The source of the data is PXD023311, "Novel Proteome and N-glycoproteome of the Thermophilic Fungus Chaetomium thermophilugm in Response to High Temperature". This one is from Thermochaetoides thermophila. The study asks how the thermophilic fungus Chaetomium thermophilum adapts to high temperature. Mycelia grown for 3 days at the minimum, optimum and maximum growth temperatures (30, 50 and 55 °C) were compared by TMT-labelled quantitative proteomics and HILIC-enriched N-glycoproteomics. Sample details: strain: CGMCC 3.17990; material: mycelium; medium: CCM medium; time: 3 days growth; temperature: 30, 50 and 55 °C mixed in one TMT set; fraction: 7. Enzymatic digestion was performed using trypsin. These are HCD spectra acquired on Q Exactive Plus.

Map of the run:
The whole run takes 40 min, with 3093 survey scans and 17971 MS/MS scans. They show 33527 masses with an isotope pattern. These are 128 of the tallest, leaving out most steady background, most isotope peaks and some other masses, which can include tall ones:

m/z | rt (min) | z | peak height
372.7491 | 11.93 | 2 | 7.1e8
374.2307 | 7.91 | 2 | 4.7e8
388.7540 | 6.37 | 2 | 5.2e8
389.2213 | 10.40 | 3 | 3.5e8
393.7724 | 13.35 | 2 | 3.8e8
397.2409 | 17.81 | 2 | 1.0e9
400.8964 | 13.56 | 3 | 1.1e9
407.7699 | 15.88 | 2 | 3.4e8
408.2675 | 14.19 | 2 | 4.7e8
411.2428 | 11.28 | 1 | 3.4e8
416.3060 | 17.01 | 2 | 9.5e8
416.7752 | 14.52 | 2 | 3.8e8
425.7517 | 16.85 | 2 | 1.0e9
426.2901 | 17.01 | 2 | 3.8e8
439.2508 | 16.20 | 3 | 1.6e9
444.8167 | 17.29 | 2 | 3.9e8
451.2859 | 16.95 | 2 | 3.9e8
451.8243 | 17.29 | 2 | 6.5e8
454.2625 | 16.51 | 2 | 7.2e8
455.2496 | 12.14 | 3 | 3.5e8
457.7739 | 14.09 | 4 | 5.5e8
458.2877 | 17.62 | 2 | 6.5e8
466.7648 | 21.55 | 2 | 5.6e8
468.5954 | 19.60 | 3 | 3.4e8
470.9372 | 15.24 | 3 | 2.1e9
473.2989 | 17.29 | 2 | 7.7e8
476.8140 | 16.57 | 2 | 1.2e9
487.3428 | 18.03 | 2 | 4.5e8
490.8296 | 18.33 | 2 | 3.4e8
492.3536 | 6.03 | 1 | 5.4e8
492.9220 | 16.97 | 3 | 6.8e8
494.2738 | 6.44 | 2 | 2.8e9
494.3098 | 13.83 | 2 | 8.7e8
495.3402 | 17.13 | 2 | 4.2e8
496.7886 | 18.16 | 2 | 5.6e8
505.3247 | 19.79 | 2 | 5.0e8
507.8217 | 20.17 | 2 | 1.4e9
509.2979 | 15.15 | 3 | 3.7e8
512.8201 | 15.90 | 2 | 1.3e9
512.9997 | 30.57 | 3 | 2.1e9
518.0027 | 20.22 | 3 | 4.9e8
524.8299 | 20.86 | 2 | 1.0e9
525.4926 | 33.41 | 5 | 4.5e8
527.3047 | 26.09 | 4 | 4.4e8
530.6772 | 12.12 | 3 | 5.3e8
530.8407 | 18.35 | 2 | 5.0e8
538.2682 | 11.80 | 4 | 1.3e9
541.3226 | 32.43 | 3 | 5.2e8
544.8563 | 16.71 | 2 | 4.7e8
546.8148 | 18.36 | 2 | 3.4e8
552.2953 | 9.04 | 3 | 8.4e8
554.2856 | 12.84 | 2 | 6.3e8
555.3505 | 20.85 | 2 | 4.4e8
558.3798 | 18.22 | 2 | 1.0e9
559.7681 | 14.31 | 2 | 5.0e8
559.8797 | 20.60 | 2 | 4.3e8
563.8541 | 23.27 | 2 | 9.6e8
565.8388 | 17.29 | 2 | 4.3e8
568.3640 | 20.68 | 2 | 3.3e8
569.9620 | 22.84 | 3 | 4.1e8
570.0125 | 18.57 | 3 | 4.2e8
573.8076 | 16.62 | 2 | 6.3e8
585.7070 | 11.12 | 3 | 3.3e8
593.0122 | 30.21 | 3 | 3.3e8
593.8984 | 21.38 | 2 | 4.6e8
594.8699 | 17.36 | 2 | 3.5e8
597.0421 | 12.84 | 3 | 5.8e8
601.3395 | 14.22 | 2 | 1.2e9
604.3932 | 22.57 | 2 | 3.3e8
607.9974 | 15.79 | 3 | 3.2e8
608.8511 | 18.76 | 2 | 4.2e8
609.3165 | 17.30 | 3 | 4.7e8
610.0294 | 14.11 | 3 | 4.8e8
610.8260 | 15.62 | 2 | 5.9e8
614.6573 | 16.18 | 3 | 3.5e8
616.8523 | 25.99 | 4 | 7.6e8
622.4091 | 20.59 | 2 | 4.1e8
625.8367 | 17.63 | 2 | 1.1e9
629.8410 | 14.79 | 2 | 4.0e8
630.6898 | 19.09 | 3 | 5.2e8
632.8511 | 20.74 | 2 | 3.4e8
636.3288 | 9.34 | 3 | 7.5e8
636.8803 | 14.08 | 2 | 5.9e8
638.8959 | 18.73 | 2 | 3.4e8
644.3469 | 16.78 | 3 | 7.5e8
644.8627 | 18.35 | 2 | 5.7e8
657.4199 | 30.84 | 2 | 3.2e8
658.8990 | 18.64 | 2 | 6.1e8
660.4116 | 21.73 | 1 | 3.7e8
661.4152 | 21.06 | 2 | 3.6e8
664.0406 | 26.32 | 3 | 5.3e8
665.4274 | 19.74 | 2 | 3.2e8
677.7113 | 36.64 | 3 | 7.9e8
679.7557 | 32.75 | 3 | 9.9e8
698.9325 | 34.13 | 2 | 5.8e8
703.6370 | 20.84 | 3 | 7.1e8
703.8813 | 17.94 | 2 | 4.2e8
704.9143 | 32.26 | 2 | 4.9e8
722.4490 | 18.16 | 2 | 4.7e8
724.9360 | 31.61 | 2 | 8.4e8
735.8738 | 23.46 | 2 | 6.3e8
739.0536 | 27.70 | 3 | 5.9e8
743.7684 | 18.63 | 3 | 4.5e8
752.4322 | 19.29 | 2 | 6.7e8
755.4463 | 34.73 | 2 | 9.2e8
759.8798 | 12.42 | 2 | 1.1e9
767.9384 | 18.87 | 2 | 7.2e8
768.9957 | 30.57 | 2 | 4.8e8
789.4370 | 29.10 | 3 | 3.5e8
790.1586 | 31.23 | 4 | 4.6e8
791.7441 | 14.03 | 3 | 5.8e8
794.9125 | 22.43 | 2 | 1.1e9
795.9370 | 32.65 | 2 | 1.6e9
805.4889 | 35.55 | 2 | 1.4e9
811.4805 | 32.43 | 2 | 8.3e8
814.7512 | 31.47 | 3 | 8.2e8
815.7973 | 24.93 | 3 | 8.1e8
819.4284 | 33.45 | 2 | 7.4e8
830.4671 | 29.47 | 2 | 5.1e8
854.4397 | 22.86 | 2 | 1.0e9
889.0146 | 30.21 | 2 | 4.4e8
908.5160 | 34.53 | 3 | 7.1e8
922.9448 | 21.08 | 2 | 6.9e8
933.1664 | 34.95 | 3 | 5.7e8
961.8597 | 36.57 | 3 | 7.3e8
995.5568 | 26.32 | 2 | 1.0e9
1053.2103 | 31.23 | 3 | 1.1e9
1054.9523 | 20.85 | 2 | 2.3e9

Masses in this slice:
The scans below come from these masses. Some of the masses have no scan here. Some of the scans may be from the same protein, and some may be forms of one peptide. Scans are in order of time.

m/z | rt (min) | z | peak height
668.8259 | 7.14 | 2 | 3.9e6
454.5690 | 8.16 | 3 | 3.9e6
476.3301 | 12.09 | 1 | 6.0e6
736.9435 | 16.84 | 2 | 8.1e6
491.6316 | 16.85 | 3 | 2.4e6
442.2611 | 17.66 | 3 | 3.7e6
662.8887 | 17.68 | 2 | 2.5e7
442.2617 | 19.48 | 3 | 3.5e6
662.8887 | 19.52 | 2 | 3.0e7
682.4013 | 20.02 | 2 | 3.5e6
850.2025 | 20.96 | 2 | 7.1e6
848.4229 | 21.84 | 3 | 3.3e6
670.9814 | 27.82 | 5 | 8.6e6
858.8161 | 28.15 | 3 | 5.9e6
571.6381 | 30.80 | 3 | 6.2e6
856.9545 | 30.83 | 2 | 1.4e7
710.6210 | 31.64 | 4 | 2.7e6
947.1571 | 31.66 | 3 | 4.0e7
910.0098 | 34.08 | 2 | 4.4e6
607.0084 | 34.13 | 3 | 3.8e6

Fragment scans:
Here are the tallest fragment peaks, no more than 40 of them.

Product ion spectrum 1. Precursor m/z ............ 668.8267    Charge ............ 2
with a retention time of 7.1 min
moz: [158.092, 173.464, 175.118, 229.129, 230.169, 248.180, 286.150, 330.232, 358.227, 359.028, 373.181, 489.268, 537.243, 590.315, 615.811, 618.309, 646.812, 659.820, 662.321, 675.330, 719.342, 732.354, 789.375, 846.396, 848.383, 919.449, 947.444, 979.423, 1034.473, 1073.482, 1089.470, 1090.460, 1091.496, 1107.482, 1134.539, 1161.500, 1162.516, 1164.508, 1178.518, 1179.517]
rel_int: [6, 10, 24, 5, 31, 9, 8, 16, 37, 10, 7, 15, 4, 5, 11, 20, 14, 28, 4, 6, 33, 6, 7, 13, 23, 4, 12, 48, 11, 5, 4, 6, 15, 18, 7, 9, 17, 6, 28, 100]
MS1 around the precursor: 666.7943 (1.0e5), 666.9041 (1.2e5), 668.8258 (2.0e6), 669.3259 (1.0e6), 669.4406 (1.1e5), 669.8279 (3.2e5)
Suggested sequence: [TMT6plex]-QMEGGGGTSGAR [0.99]
Source protein: Sugar phosphate phosphatase (CTHT_0068600, G0SH40, Chaetomium thermophilum)
What each peak is:
m/z 158.09: y1-NH3
m/z 175.12: y1
m/z 229.13: y2-NH3
m/z 230.17: intact tag
m/z 286.15: y3-NH3
m/z 330.23: a1
m/z 358.23: b1
m/z 373.18: y4-NH3
m/z 489.27: b2
m/z 590.32: a3
m/z 618.31: b3
m/z 659.82: prec-H2O 2+
m/z 662.32: y8
m/z 675.33: b4
m/z 719.34: y9
m/z 732.35: b5
m/z 789.38: b6
m/z 846.40: b7
m/z 848.38: y10
m/z 919.45: a8
m/z 947.44: b8
m/z 979.42: y11
m/z 1034.47: b9
m/z 1073.48: b10-H2O
m/z 1091.50: b10

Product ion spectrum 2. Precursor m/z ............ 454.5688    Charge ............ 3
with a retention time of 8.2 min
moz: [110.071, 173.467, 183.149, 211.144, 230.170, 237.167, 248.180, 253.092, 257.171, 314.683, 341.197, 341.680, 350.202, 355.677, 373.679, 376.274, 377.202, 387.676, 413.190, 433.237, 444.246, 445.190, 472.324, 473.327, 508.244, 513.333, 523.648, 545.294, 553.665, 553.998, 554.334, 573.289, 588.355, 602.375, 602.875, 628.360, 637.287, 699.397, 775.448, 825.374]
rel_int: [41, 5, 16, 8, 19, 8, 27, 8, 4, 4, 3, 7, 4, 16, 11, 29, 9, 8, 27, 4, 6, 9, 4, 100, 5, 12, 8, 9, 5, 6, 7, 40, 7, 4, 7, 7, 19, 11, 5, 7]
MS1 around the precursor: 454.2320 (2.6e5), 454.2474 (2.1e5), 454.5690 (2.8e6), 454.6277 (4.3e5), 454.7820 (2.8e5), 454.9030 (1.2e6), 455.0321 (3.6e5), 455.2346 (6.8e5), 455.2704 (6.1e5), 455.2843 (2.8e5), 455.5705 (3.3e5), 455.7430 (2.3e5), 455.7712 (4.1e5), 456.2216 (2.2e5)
Suggested sequence: [TMT6plex]-M[Oxidation]MEHDPK[TMT6plex] [0.95]
Source protein: Sugar phosphate phosphatase (CTHT_0068600, G0SH40, Chaetomium thermophilum)
What each peak is:
m/z 110.07: imm H
m/z 230.17: intact tag
m/z 237.17: y2 2+
m/z 253.09: int. HD
m/z 376.27: y1
m/z 377.20: b1
m/z 387.68: b4 2+
m/z 433.24: prec-CH4SO 3+
m/z 444.25: b2-CH4SO
m/z 445.19: b5 2+
m/z 473.33: y2
m/z 508.24: b2
m/z 573.29: b3-CH4SO
m/z 588.36: y3
m/z 637.29: b3
m/z 825.37: b5-CH4SO

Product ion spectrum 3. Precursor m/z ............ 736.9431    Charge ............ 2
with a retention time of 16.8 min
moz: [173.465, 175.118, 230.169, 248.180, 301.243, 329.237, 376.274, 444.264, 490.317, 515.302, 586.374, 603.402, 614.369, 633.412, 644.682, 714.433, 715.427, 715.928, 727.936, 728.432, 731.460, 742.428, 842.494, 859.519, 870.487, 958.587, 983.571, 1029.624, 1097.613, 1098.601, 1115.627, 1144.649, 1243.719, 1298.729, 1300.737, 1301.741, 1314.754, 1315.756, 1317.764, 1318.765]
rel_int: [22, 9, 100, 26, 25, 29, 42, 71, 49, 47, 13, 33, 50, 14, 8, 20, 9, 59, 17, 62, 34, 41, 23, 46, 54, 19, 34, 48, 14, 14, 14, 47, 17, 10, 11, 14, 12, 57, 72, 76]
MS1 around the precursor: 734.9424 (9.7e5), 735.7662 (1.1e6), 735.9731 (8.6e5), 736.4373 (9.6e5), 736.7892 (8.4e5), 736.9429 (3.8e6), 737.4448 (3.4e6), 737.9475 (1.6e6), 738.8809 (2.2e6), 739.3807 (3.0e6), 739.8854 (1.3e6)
Suggested sequence: [TMT6plex]-VDAVQQINK[TMT6plex] [0.99]
Source protein: Putative rho1 guanine nucleotide exchange factor (CTHT_0013450, G0S1F9, Chaetomium thermophilum)
What each peak is:
m/z 230.17: intact tag
m/z 301.24: a1
m/z 329.24: b1
m/z 376.27: y1
m/z 444.26: b2
m/z 490.32: y2
m/z 515.30: b3
m/z 586.37: y3-NH3
m/z 603.40: y3
m/z 614.37: b4
m/z 714.43: y4-NH3
m/z 727.94: prec-H2O 2+
m/z 728.43: prec-NH3 2+
m/z 731.46: y4
m/z 742.43: b5
m/z 842.49: y5-NH3
m/z 859.52: y5
m/z 870.49: b6
m/z 958.59: y6
m/z 983.57: b7
m/z 1029.62: y7
m/z 1097.61: b8
m/z 1144.65: y8

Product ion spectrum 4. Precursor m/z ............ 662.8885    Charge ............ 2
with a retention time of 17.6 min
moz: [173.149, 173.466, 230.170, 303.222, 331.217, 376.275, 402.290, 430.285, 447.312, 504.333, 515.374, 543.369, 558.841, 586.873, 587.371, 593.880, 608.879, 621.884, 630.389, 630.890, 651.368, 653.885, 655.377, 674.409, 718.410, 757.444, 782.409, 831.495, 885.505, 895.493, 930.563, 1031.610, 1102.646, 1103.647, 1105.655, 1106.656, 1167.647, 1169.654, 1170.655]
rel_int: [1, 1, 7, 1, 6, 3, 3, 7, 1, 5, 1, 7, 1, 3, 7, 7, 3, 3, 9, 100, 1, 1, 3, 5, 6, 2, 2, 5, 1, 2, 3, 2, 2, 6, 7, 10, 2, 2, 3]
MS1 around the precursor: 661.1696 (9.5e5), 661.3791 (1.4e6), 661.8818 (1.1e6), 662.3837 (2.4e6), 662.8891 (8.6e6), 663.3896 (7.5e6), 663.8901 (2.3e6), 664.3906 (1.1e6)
Suggested sequence: [TMT6plex]-TVLMM[Oxidation]GAK[TMT6plex] [0.99]
Source protein: Elongation factor 2 (CTHT_0033570, G0S5T7, Chaetomium thermophilum)
What each peak is:
m/z 230.17: intact tag
m/z 303.22: a1
m/z 331.22: b1
m/z 376.28: y1
m/z 402.29: a2
m/z 430.29: b2
m/z 447.31: y2
m/z 504.33: y3
m/z 515.37: a3
m/z 543.37: b3
m/z 587.37: y4-CH4SO
m/z 630.89: prec-CH4SO 2+
m/z 651.37: y4
m/z 653.89: prec-H2O 2+
m/z 674.41: b4
m/z 718.41: y5-CH4SO
m/z 757.44: b5-CH4SO
m/z 782.41: y5
m/z 831.50: y6-CH4SO
m/z 885.51: b7-CH4SO
m/z 895.49: y6
m/z 930.56: y7-CH4SO

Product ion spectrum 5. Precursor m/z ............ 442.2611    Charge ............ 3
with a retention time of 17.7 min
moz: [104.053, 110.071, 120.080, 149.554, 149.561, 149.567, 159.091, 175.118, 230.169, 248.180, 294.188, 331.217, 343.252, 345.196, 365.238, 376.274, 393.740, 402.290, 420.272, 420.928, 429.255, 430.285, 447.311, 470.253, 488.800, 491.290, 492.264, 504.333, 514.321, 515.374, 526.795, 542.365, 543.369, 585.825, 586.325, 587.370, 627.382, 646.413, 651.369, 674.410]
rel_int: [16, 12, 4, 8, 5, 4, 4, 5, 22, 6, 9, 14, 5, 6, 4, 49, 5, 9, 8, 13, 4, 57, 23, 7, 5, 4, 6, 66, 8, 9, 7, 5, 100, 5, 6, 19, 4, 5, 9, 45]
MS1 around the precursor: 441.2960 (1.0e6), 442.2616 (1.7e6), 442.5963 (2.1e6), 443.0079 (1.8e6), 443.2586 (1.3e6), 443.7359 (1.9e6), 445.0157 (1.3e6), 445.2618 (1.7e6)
Same neutral mass as scan 4, at another charge and at about the same time. Recurring here: scan 4's b1, b2, b3, b4, y1, y2, y3 and y4.
Suggested sequence: [TMT6plex]-TVLMM[Oxidation]GAK[TMT6plex] [0.99]
Source protein: Elongation factor 2 (CTHT_0033570, G0S5T7, Chaetomium thermophilum)
What each peak is:
m/z 104.05: imm M
m/z 230.17: intact tag
m/z 331.22: b1
m/z 376.27: y1
m/z 402.29: a2
m/z 420.93: prec-CH4SO 3+
m/z 430.29: b2
m/z 447.31: y2
m/z 504.33: y3
m/z 515.37: a3
m/z 543.37: b3
m/z 587.37: y4-CH4SO
m/z 646.41: a4
m/z 651.37: y4
m/z 674.41: b4

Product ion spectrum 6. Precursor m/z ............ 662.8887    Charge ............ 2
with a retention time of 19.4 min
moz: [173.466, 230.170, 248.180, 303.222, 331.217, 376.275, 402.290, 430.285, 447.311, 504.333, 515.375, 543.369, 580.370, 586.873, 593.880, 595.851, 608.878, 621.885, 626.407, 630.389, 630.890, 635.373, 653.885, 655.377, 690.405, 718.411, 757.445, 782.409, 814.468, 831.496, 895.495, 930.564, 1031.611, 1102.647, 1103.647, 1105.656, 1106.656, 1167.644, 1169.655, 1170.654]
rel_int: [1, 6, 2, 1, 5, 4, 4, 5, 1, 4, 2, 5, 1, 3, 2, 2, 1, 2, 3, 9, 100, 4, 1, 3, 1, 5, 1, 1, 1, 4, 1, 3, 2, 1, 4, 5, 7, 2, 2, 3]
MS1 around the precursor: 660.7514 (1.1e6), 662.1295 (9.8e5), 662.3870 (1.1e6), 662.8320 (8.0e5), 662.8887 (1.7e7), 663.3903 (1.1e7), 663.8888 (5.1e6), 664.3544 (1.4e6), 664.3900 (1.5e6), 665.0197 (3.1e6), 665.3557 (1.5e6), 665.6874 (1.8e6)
The same precursor as scan 4, but 2 min later. A modification may sit on another residue here, which would move the fragments between the two sites. The peaks in common include scan 4's b1, b2, b3, y1, y2, y3, y5 and y6.
Suggested sequence: [TMT6plex]-TVLM[Oxidation]MGAK[TMT6plex] [0.99]
Source protein: Elongation factor 2 (CTHT_0033570, G0S5T7, Chaetomium thermophilum)
What each peak is:
m/z 230.17: intact tag
m/z 303.22: a1
m/z 331.22: b1
m/z 376.28: y1
m/z 402.29: a2
m/z 430.29: b2
m/z 447.31: y2
m/z 504.33: y3
m/z 515.38: a3
m/z 543.37: b3
m/z 626.41: b4-CH4SO
m/z 630.89: prec-CH4SO 2+
m/z 635.37: y4
m/z 653.89: prec-H2O 2+
m/z 690.41: b4
m/z 718.41: y5-CH4SO
m/z 757.45: b5-CH4SO
m/z 782.41: y5
m/z 814.47: b6-CH4SO
m/z 831.50: y6-CH4SO
m/z 895.50: y6
m/z 930.56: y7-CH4SO

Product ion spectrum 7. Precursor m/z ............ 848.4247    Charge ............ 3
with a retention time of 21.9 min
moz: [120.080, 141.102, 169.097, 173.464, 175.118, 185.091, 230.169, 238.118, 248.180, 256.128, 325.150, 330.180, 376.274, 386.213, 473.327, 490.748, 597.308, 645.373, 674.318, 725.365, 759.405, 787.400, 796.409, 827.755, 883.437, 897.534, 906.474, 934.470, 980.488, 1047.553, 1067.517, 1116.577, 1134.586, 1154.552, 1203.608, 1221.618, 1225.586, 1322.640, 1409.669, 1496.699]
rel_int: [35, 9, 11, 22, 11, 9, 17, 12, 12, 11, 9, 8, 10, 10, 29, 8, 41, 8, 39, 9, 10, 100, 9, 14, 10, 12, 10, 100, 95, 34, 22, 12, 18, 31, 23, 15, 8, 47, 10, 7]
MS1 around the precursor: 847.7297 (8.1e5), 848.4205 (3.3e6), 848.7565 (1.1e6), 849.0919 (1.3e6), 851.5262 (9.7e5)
Suggested sequence: [TMT6plex]-GEEELFISSPASSPSAQPNPNR [0.99]
Source protein: Putative rho1 guanine nucleotide exchange factor (CTHT_0013450, G0S1F9, Chaetomium thermophilum)
What each peak is:
m/z 120.08: imm F
m/z 141.10: int. PA-CO
m/z 169.10: int. PA
m/z 175.12: y1
m/z 185.09: int. SP
m/z 230.17: intact tag
m/z 238.12: int. SPA-H2O
m/z 256.13: int. SPA
m/z 386.21: y3
m/z 490.75: y9 2+
m/z 597.31: y5
m/z 674.32: b4
m/z 725.37: y6
m/z 759.41: a5
m/z 787.40: b5
m/z 796.41: y7
m/z 883.44: y8
m/z 906.47: a6
m/z 934.47: b6
m/z 980.49: y9
m/z 1047.55: b7
m/z 1067.52: y10
m/z 1116.58: b8-H2O
m/z 1134.59: b8
m/z 1154.55: y11
m/z 1203.61: b9-H2O
m/z 1221.62: b9
m/z 1225.59: y12
m/z 1322.64: y13
m/z 1409.67: y14
m/z 1496.70: y15

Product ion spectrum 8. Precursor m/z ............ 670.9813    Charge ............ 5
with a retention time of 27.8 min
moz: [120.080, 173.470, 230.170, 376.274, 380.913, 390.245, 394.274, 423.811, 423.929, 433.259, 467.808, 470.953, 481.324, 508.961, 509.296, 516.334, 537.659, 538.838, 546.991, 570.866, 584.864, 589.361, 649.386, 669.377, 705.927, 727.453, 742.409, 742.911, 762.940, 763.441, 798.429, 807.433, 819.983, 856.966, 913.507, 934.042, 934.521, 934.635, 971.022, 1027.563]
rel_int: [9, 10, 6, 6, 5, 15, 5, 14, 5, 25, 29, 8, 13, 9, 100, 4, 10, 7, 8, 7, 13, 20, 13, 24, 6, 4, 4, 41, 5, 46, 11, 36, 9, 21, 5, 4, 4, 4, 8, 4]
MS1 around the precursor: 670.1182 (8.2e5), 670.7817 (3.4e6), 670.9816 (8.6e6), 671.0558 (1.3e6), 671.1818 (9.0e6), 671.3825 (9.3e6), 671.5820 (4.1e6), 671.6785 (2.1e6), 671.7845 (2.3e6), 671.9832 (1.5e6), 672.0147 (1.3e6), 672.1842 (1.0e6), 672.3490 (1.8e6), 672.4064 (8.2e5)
Suggested sequence: [TMT6plex]-K[TMT6plex]VTFPHELDIVEFC[Carbamidomethyl]TDDLK[TMT6plex]K[TMT6plex] [0.99]
Source protein: Ubiquitin carboxyl-terminal hydrolase (CTHT_0011600, G0S0X7, Chaetomium thermophilum)
What each peak is:
m/z 120.08: imm F
m/z 230.17: intact tag
m/z 376.27: y1
m/z 390.25: b6 3+
m/z 394.27: b3 2+
m/z 423.81: y3 2+
m/z 433.26: b7 3+
m/z 467.81: b4 2+
m/z 470.95: b8 3+
m/z 481.32: y4 2+
m/z 509.30: b9 3+
m/z 516.33: b5 2+
m/z 538.84: y5 2+
m/z 546.99: b10 3+
m/z 584.86: b6 2+
m/z 589.36: y6 2+
m/z 649.39: b7 2+
m/z 669.38: y7 2+
m/z 705.93: b8 2+
m/z 742.91: y8 2+
m/z 763.44: b9 2+
m/z 798.43: y9-H2O 2+
m/z 807.43: y9 2+
m/z 819.98: b10 2+
m/z 856.97: y10 2+
m/z 913.51: y11 2+
m/z 934.04: b12 2+
m/z 971.02: y12 2+
m/z 1027.56: y13 2+

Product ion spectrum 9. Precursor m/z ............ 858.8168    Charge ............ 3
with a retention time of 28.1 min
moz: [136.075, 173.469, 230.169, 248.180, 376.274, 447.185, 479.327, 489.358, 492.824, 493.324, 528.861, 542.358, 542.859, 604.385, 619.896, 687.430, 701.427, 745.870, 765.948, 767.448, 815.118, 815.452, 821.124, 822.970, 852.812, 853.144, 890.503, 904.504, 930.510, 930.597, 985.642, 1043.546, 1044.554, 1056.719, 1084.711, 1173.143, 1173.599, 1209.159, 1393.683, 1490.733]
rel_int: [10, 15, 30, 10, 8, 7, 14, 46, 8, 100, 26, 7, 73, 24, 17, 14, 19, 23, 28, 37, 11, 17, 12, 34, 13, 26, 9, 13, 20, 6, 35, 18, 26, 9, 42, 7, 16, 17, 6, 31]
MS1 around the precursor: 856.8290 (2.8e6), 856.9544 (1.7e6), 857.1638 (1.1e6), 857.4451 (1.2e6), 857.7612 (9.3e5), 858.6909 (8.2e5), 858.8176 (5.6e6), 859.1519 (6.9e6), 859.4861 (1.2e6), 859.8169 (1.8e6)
Suggested sequence: [TMT6plex]-GLK[TMT6plex]VEVPGYENYYDK[TMT6plex]L [0.99]
Source protein: Elongation factor 2 (CTHT_0033570, G0S5T7, Chaetomium thermophilum)
What each peak is:
m/z 136.08: imm Y
m/z 230.17: intact tag
m/z 447.19: int. PGYE
m/z 489.36: y2
m/z 493.32: b5 2+
m/z 542.86: b6 2+
m/z 604.39: y3
m/z 619.90: b8 2+
m/z 701.43: b9 2+
m/z 745.87: y10 2+
m/z 765.95: b10 2+
m/z 767.45: y4
m/z 822.97: b11 2+
m/z 852.81: prec-H2O 3+
m/z 853.14: prec-NH3 3+
m/z 904.50: b12 2+
m/z 930.51: y5
m/z 985.64: b5
m/z 1043.55: b14 2+
m/z 1044.55: y6
m/z 1056.72: a6
m/z 1084.71: b6
m/z 1173.60: y7
m/z 1393.68: y9
m/z 1490.73: y10

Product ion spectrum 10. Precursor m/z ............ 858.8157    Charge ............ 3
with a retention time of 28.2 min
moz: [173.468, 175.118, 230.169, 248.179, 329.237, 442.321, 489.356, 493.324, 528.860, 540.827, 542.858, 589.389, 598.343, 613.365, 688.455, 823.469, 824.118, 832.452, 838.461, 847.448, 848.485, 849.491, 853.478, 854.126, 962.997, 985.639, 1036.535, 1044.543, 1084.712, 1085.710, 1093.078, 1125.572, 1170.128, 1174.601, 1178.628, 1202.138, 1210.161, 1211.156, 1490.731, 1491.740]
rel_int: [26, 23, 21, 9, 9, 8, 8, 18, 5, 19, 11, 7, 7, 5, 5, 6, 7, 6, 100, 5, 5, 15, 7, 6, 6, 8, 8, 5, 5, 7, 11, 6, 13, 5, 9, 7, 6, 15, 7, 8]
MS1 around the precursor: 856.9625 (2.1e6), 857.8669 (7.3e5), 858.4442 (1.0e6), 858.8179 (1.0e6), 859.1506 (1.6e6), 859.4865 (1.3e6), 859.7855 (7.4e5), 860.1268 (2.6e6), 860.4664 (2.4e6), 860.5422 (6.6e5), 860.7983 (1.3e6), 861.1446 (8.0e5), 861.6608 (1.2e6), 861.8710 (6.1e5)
Same precursor as scan 9 and at about the same time. Shared peaks include scan 9's b5, b5 2+, b6, b6 2+, y2, y6 and y10.
Suggested sequence: [TMT6plex]-GLK[TMT6plex]VEVPGYENYYDK[TMT6plex]L [0.90]
Source protein: Elongation factor 2 (CTHT_0033570, G0S5T7, Chaetomium thermophilum)
What each peak is:
m/z 230.17: intact tag
m/z 489.36: y2
m/z 493.32: b5 2+
m/z 542.86: b6 2+
m/z 985.64: b5
m/z 1044.54: y6
m/z 1084.71: b6
m/z 1490.73: y10
m/z 1491.74: y10 13C

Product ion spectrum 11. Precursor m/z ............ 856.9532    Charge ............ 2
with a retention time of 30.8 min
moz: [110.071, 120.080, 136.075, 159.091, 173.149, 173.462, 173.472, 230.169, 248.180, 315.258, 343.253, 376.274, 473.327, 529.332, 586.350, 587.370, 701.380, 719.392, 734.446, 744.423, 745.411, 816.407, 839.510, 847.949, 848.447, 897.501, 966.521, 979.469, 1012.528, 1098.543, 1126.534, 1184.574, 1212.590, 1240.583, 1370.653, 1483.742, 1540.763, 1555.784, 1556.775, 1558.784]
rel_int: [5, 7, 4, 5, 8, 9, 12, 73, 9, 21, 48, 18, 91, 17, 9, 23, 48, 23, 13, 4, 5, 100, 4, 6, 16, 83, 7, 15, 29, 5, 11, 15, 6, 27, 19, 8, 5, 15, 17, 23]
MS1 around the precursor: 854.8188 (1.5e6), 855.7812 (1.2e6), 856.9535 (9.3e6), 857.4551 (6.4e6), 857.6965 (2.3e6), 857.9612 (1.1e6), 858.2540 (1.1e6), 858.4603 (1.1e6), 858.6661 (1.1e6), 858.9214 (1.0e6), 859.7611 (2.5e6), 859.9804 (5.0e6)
Suggested sequence: [TMT6plex]-LWGDN[Deamidated]YFNPK[TMT6plex] [0.99]
Source protein: Elongation factor 2 (CTHT_0033570, G0S5T7, Chaetomium thermophilum)
What each peak is:
m/z 120.08: imm F
m/z 136.08: imm Y
m/z 159.09: imm W
m/z 230.17: intact tag
m/z 315.26: a1
m/z 343.25: b1
m/z 376.27: y1
m/z 473.33: y2
m/z 529.33: b2
m/z 586.35: b3
m/z 587.37: y3
m/z 701.38: b4
m/z 816.41: b5
m/z 847.95: prec-H2O 2+
m/z 848.45: prec-NH3 2+
m/z 897.50: y5
m/z 979.47: b6
m/z 1012.53: y6
m/z 1098.54: a7
m/z 1126.53: b7
m/z 1184.57: y8
m/z 1212.59: a8
m/z 1240.58: b8
m/z 1370.65: y9

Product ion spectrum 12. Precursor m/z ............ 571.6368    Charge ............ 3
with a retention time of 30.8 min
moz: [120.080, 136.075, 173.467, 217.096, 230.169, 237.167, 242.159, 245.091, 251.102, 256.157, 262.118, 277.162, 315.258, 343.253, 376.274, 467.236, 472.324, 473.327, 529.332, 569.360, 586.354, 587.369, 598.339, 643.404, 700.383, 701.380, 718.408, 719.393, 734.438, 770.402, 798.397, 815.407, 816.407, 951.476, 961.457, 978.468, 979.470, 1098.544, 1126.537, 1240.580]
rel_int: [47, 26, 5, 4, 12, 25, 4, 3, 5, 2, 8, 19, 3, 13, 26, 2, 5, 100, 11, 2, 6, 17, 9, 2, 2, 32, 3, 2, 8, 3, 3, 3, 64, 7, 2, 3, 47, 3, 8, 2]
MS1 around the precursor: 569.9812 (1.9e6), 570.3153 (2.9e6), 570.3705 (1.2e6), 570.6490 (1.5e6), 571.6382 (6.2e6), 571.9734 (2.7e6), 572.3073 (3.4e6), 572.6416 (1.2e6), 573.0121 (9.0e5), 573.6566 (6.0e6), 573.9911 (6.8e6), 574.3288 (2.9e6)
The same neutral mass as scan 11, in a different charge state and at about the same time. Shared peaks include scan 11's b4, b5, b6, b7, b8, y1, y2 and y3.
Suggested sequence: [TMT6plex]-LWGDN[Deamidated]YFNPK[TMT6plex] [0.99]
Source protein: Elongation factor 2 (CTHT_0033570, G0S5T7, Chaetomium thermophilum)
What each peak is:
m/z 120.08: imm F
m/z 136.08: imm Y
m/z 230.17: intact tag
m/z 237.17: y2 2+
m/z 262.12: int. FN
m/z 315.26: a1
m/z 343.25: b1
m/z 376.27: y1
m/z 473.33: y2
m/z 529.33: b2
m/z 569.36: y3-H2O
m/z 586.35: b3
m/z 587.37: y3
m/z 701.38: b4
m/z 734.44: y4
m/z 798.40: b5-H2O
m/z 816.41: b5
m/z 951.48: a6
m/z 961.46: b6-H2O
m/z 979.47: b6
m/z 1098.54: a7
m/z 1126.54: b7
m/z 1240.58: b8

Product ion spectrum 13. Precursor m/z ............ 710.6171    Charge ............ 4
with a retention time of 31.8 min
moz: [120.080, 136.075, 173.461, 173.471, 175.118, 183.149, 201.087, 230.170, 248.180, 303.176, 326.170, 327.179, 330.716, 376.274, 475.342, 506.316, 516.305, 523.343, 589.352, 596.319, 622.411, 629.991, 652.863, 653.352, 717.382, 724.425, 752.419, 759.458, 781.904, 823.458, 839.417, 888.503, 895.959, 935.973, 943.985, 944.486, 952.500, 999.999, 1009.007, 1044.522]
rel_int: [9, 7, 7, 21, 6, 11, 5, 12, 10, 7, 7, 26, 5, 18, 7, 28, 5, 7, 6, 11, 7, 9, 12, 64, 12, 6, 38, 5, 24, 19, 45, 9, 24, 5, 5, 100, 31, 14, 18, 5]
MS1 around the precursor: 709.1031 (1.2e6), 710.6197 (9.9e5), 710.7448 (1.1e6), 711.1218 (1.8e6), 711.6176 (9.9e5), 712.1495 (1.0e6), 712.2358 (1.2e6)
Suggested sequence: [TMT6plex]-LYM[Oxidation]VAEPLDEELC[Carbamidomethyl]K[TMT6plex]EIEAGR [0.99]
Source protein: Elongation factor 2 (CTHT_0033570, G0S5T7, Chaetomium thermophilum)
What each peak is:
m/z 136.08: imm Y
m/z 175.12: y1
m/z 201.09: int. AE
m/z 230.17: intact tag
m/z 303.18: y3
m/z 326.17: int. PLD
m/z 506.32: b2
m/z 516.31: y7 2+
m/z 589.35: b3-CH4SO
m/z 596.32: y8 2+
m/z 629.99: y14 3+
m/z 652.86: y9 2+
m/z 653.35: b3
m/z 717.38: y10 2+
m/z 724.43: a4
m/z 752.42: b4
m/z 759.46: b5-CH4SO
m/z 781.90: y11 2+
m/z 823.46: b5
m/z 839.42: y12 2+
m/z 888.50: b6-CH4SO
m/z 895.96: y13 2+
m/z 935.97: y14-NH3 2+
m/z 944.49: y14 2+
m/z 952.50: b6
m/z 1000.00: y15-H2O 2+
m/z 1009.01: y15 2+
m/z 1044.52: y16 2+

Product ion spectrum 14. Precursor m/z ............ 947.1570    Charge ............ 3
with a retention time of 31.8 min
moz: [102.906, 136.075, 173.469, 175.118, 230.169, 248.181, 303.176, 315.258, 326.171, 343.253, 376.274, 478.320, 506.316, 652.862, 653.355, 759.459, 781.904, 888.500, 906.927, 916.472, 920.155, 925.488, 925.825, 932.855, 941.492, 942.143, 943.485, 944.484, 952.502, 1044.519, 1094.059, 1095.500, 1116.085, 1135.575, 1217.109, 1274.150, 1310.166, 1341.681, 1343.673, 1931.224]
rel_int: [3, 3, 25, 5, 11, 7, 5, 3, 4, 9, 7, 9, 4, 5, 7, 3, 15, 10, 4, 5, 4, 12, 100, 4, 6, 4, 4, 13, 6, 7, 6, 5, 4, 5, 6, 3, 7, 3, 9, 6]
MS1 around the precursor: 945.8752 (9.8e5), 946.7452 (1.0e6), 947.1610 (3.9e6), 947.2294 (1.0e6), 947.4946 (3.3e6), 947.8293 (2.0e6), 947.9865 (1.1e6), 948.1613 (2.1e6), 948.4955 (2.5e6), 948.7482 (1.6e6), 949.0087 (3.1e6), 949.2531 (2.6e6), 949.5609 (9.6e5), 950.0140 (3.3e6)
The same neutral mass as scan 13, in a different charge state and at about the same time. The peaks in common include scan 13's b3, b6, y1, y3, y9 2+, y11 2+, y14 2+ and y16 2+.
Suggested sequence: [TMT6plex]-LYM[Oxidation]VAEPLDEELC[Carbamidomethyl]K[TMT6plex]EIEAGR [0.90]
Source protein: Elongation factor 2 (CTHT_0033570, G0S5T7, Chaetomium thermophilum)
What each peak is:
m/z 136.08: imm Y
m/z 175.12: y1
m/z 230.17: intact tag
m/z 303.18: y3
m/z 315.26: a1
m/z 326.17: int. PLD
m/z 343.25: b1
m/z 478.32: a2
m/z 506.32: b2
m/z 652.86: y9 2+
m/z 653.36: b3
m/z 759.46: b5-CH4SO
m/z 781.90: y11 2+
m/z 888.50: b6-CH4SO
m/z 925.83: prec-CH4SO 3+
m/z 944.48: y14 2+
m/z 952.50: b6
m/z 1044.52: y16 2+
m/z 1094.06: y17 2+

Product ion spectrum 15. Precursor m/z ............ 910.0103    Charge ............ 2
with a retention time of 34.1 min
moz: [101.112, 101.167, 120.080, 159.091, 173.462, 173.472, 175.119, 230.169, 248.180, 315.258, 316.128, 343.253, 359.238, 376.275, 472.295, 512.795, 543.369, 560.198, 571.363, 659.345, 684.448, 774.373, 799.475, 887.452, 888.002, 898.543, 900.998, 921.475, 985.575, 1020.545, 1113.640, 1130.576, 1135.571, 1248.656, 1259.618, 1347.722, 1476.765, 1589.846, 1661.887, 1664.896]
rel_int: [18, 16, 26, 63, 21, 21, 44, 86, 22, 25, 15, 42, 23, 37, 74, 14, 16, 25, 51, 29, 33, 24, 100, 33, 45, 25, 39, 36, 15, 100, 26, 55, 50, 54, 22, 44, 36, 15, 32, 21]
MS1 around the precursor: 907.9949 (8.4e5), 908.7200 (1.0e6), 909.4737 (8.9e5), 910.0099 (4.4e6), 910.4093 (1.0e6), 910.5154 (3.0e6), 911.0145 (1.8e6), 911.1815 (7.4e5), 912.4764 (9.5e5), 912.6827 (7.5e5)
Suggested sequence: [TMT6plex]-LEVLDVSGAFAEAIR [0.99]
Source protein: ribose-phosphate diphosphokinase (CTHT_0066300, G0SGH0, Chaetomium thermophilum)
What each peak is:
m/z 120.08: imm F
m/z 175.12: y1
m/z 230.17: intact tag
m/z 315.26: a1
m/z 343.25: b1
m/z 359.24: y3
m/z 472.30: b2
m/z 543.37: a3
m/z 571.36: b3
m/z 684.45: b4
m/z 799.48: b5
m/z 898.54: b6
m/z 901.00: prec-H2O 2+
m/z 921.48: y9
m/z 985.58: b7
m/z 1020.55: y10
m/z 1113.64: b9
m/z 1135.57: y11
m/z 1248.66: y12
m/z 1347.72: y13
m/z 1476.77: y14

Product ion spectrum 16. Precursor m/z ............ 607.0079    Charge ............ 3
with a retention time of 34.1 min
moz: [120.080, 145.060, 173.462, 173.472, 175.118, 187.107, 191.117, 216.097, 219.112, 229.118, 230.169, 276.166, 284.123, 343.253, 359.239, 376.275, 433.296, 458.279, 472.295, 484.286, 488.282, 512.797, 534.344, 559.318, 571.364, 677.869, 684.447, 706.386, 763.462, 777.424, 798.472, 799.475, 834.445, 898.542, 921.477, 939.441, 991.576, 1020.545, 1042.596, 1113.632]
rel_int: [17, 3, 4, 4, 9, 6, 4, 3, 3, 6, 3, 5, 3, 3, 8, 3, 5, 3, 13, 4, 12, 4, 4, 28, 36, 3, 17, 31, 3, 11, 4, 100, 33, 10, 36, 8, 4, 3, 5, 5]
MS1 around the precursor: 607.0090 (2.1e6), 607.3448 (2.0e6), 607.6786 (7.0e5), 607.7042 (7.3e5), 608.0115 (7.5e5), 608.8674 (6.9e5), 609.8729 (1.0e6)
Same neutral mass as scan 15, at another charge and at about the same time. Shared peaks include scan 15's b4, b5, b6, b9, y1, y3, y9 and y10.
Suggested sequence: [TMT6plex]-LEVLDVSGAFAEAIR [0.99]
Source protein: ribose-phosphate diphosphokinase (CTHT_0066300, G0SGH0, Chaetomium thermophilum)
What each peak is:
m/z 120.08: imm F
m/z 145.06: int. SG
m/z 175.12: y1
m/z 187.11: int. VS
m/z 191.12: int. AF-CO
m/z 216.10: int. SGA
m/z 219.11: int. AF
m/z 229.12: int. EV
m/z 230.17: intact tag
m/z 343.25: b1
m/z 359.24: y3
m/z 472.30: b2
m/z 488.28: y4
m/z 559.32: y5
m/z 571.36: b3
m/z 684.45: b4
m/z 706.39: y6
m/z 777.42: y7
m/z 799.48: b5
m/z 834.45: y8
m/z 898.54: b6
m/z 921.48: y9
m/z 1020.55: y10
m/z 1042.60: b8
m/z 1113.63: b9

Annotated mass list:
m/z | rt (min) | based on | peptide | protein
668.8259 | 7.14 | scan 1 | [TMT6plex]-QMEGGGGTSGAR | Sugar phosphate phosphatase (G0SH40)
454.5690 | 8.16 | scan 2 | [TMT6plex]-M[Oxidation]MEHDPK[TMT6plex] | Sugar phosphate phosphatase (G0SH40)
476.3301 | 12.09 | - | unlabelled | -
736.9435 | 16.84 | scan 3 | [TMT6plex]-VDAVQQINK[TMT6plex] | Putative rho1 guanine nucleotide exchange factor (G0S1F9)
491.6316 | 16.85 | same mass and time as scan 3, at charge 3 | [TMT6plex]-VDAVQQINK[TMT6plex] | Putative rho1 guanine nucleotide exchange factor (G0S1F9)
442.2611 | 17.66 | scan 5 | [TMT6plex]-TVLMM[Oxidation]GAK[TMT6plex] | Elongation factor 2 (G0S5T7)
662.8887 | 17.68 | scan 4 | [TMT6plex]-TVLMM[Oxidation]GAK[TMT6plex] | Elongation factor 2 (G0S5T7)
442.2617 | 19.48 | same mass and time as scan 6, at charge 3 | [TMT6plex]-TVLM[Oxidation]MGAK[TMT6plex] | Elongation factor 2 (G0S5T7)
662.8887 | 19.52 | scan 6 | [TMT6plex]-TVLM[Oxidation]MGAK[TMT6plex] | Elongation factor 2 (G0S5T7)
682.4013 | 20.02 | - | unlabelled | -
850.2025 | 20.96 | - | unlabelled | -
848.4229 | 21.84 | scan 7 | [TMT6plex]-GEEELFISSPASSPSAQPNPNR | Putative rho1 guanine nucleotide exchange factor (G0S1F9)
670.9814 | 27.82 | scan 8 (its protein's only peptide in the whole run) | [TMT6plex]-K[TMT6plex]VTFPHELDIVEFC[Carbamidomethyl]TDDLK[TMT6plex]K[TMT6plex] | Ubiquitin carboxyl-terminal hydrolase (G0S0X7) (rests on one peptide)
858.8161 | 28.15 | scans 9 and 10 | [TMT6plex]-GLK[TMT6plex]VEVPGYENYYDK[TMT6plex]L | Elongation factor 2 (G0S5T7)
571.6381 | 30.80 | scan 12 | [TMT6plex]-LWGDN[Deamidated]YFNPK[TMT6plex] | Elongation factor 2 (G0S5T7)
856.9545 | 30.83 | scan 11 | [TMT6plex]-LWGDN[Deamidated]YFNPK[TMT6plex] | Elongation factor 2 (G0S5T7)
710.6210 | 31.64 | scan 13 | [TMT6plex]-LYM[Oxidation]VAEPLDEELC[Carbamidomethyl]K[TMT6plex]EIEAGR | Elongation factor 2 (G0S5T7)
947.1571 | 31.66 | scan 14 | [TMT6plex]-LYM[Oxidation]VAEPLDEELC[Carbamidomethyl]K[TMT6plex]EIEAGR | Elongation factor 2 (G0S5T7)
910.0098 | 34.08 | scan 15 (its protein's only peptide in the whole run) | [TMT6plex]-LEVLDVSGAFAEAIR | ribose-phosphate diphosphokinase (G0SGH0) (rests on one peptide)
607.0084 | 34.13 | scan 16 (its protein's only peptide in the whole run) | [TMT6plex]-LEVLDVSGAFAEAIR | ribose-phosphate diphosphokinase (G0SGH0) (rests on one peptide)

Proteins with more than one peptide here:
- Scans 1 and 2: 2 peptides of Sugar phosphate phosphatase (CTHT_0068600, G0SH40, Chaetomium thermophilum). These scans cover residues 1-7 and 447-458 of its 475 residues.
- Scans 3 and 7: 2 peptides of Putative rho1 guanine nucleotide exchange factor (CTHT_0013450, G0S1F9, Chaetomium thermophilum). These scans cover residues 68-89 and 999-1007 of its 1742 residues.
- Scans 4, 5, 6, 9, 10, 11, 12, 13 and 14: 4 peptides of Elongation factor 2 (CTHT_0033570, G0S5T7, Chaetomium thermophilum). These scans cover residues 246-255, 436-443, 588-607 and 830-845 of its 845 residues.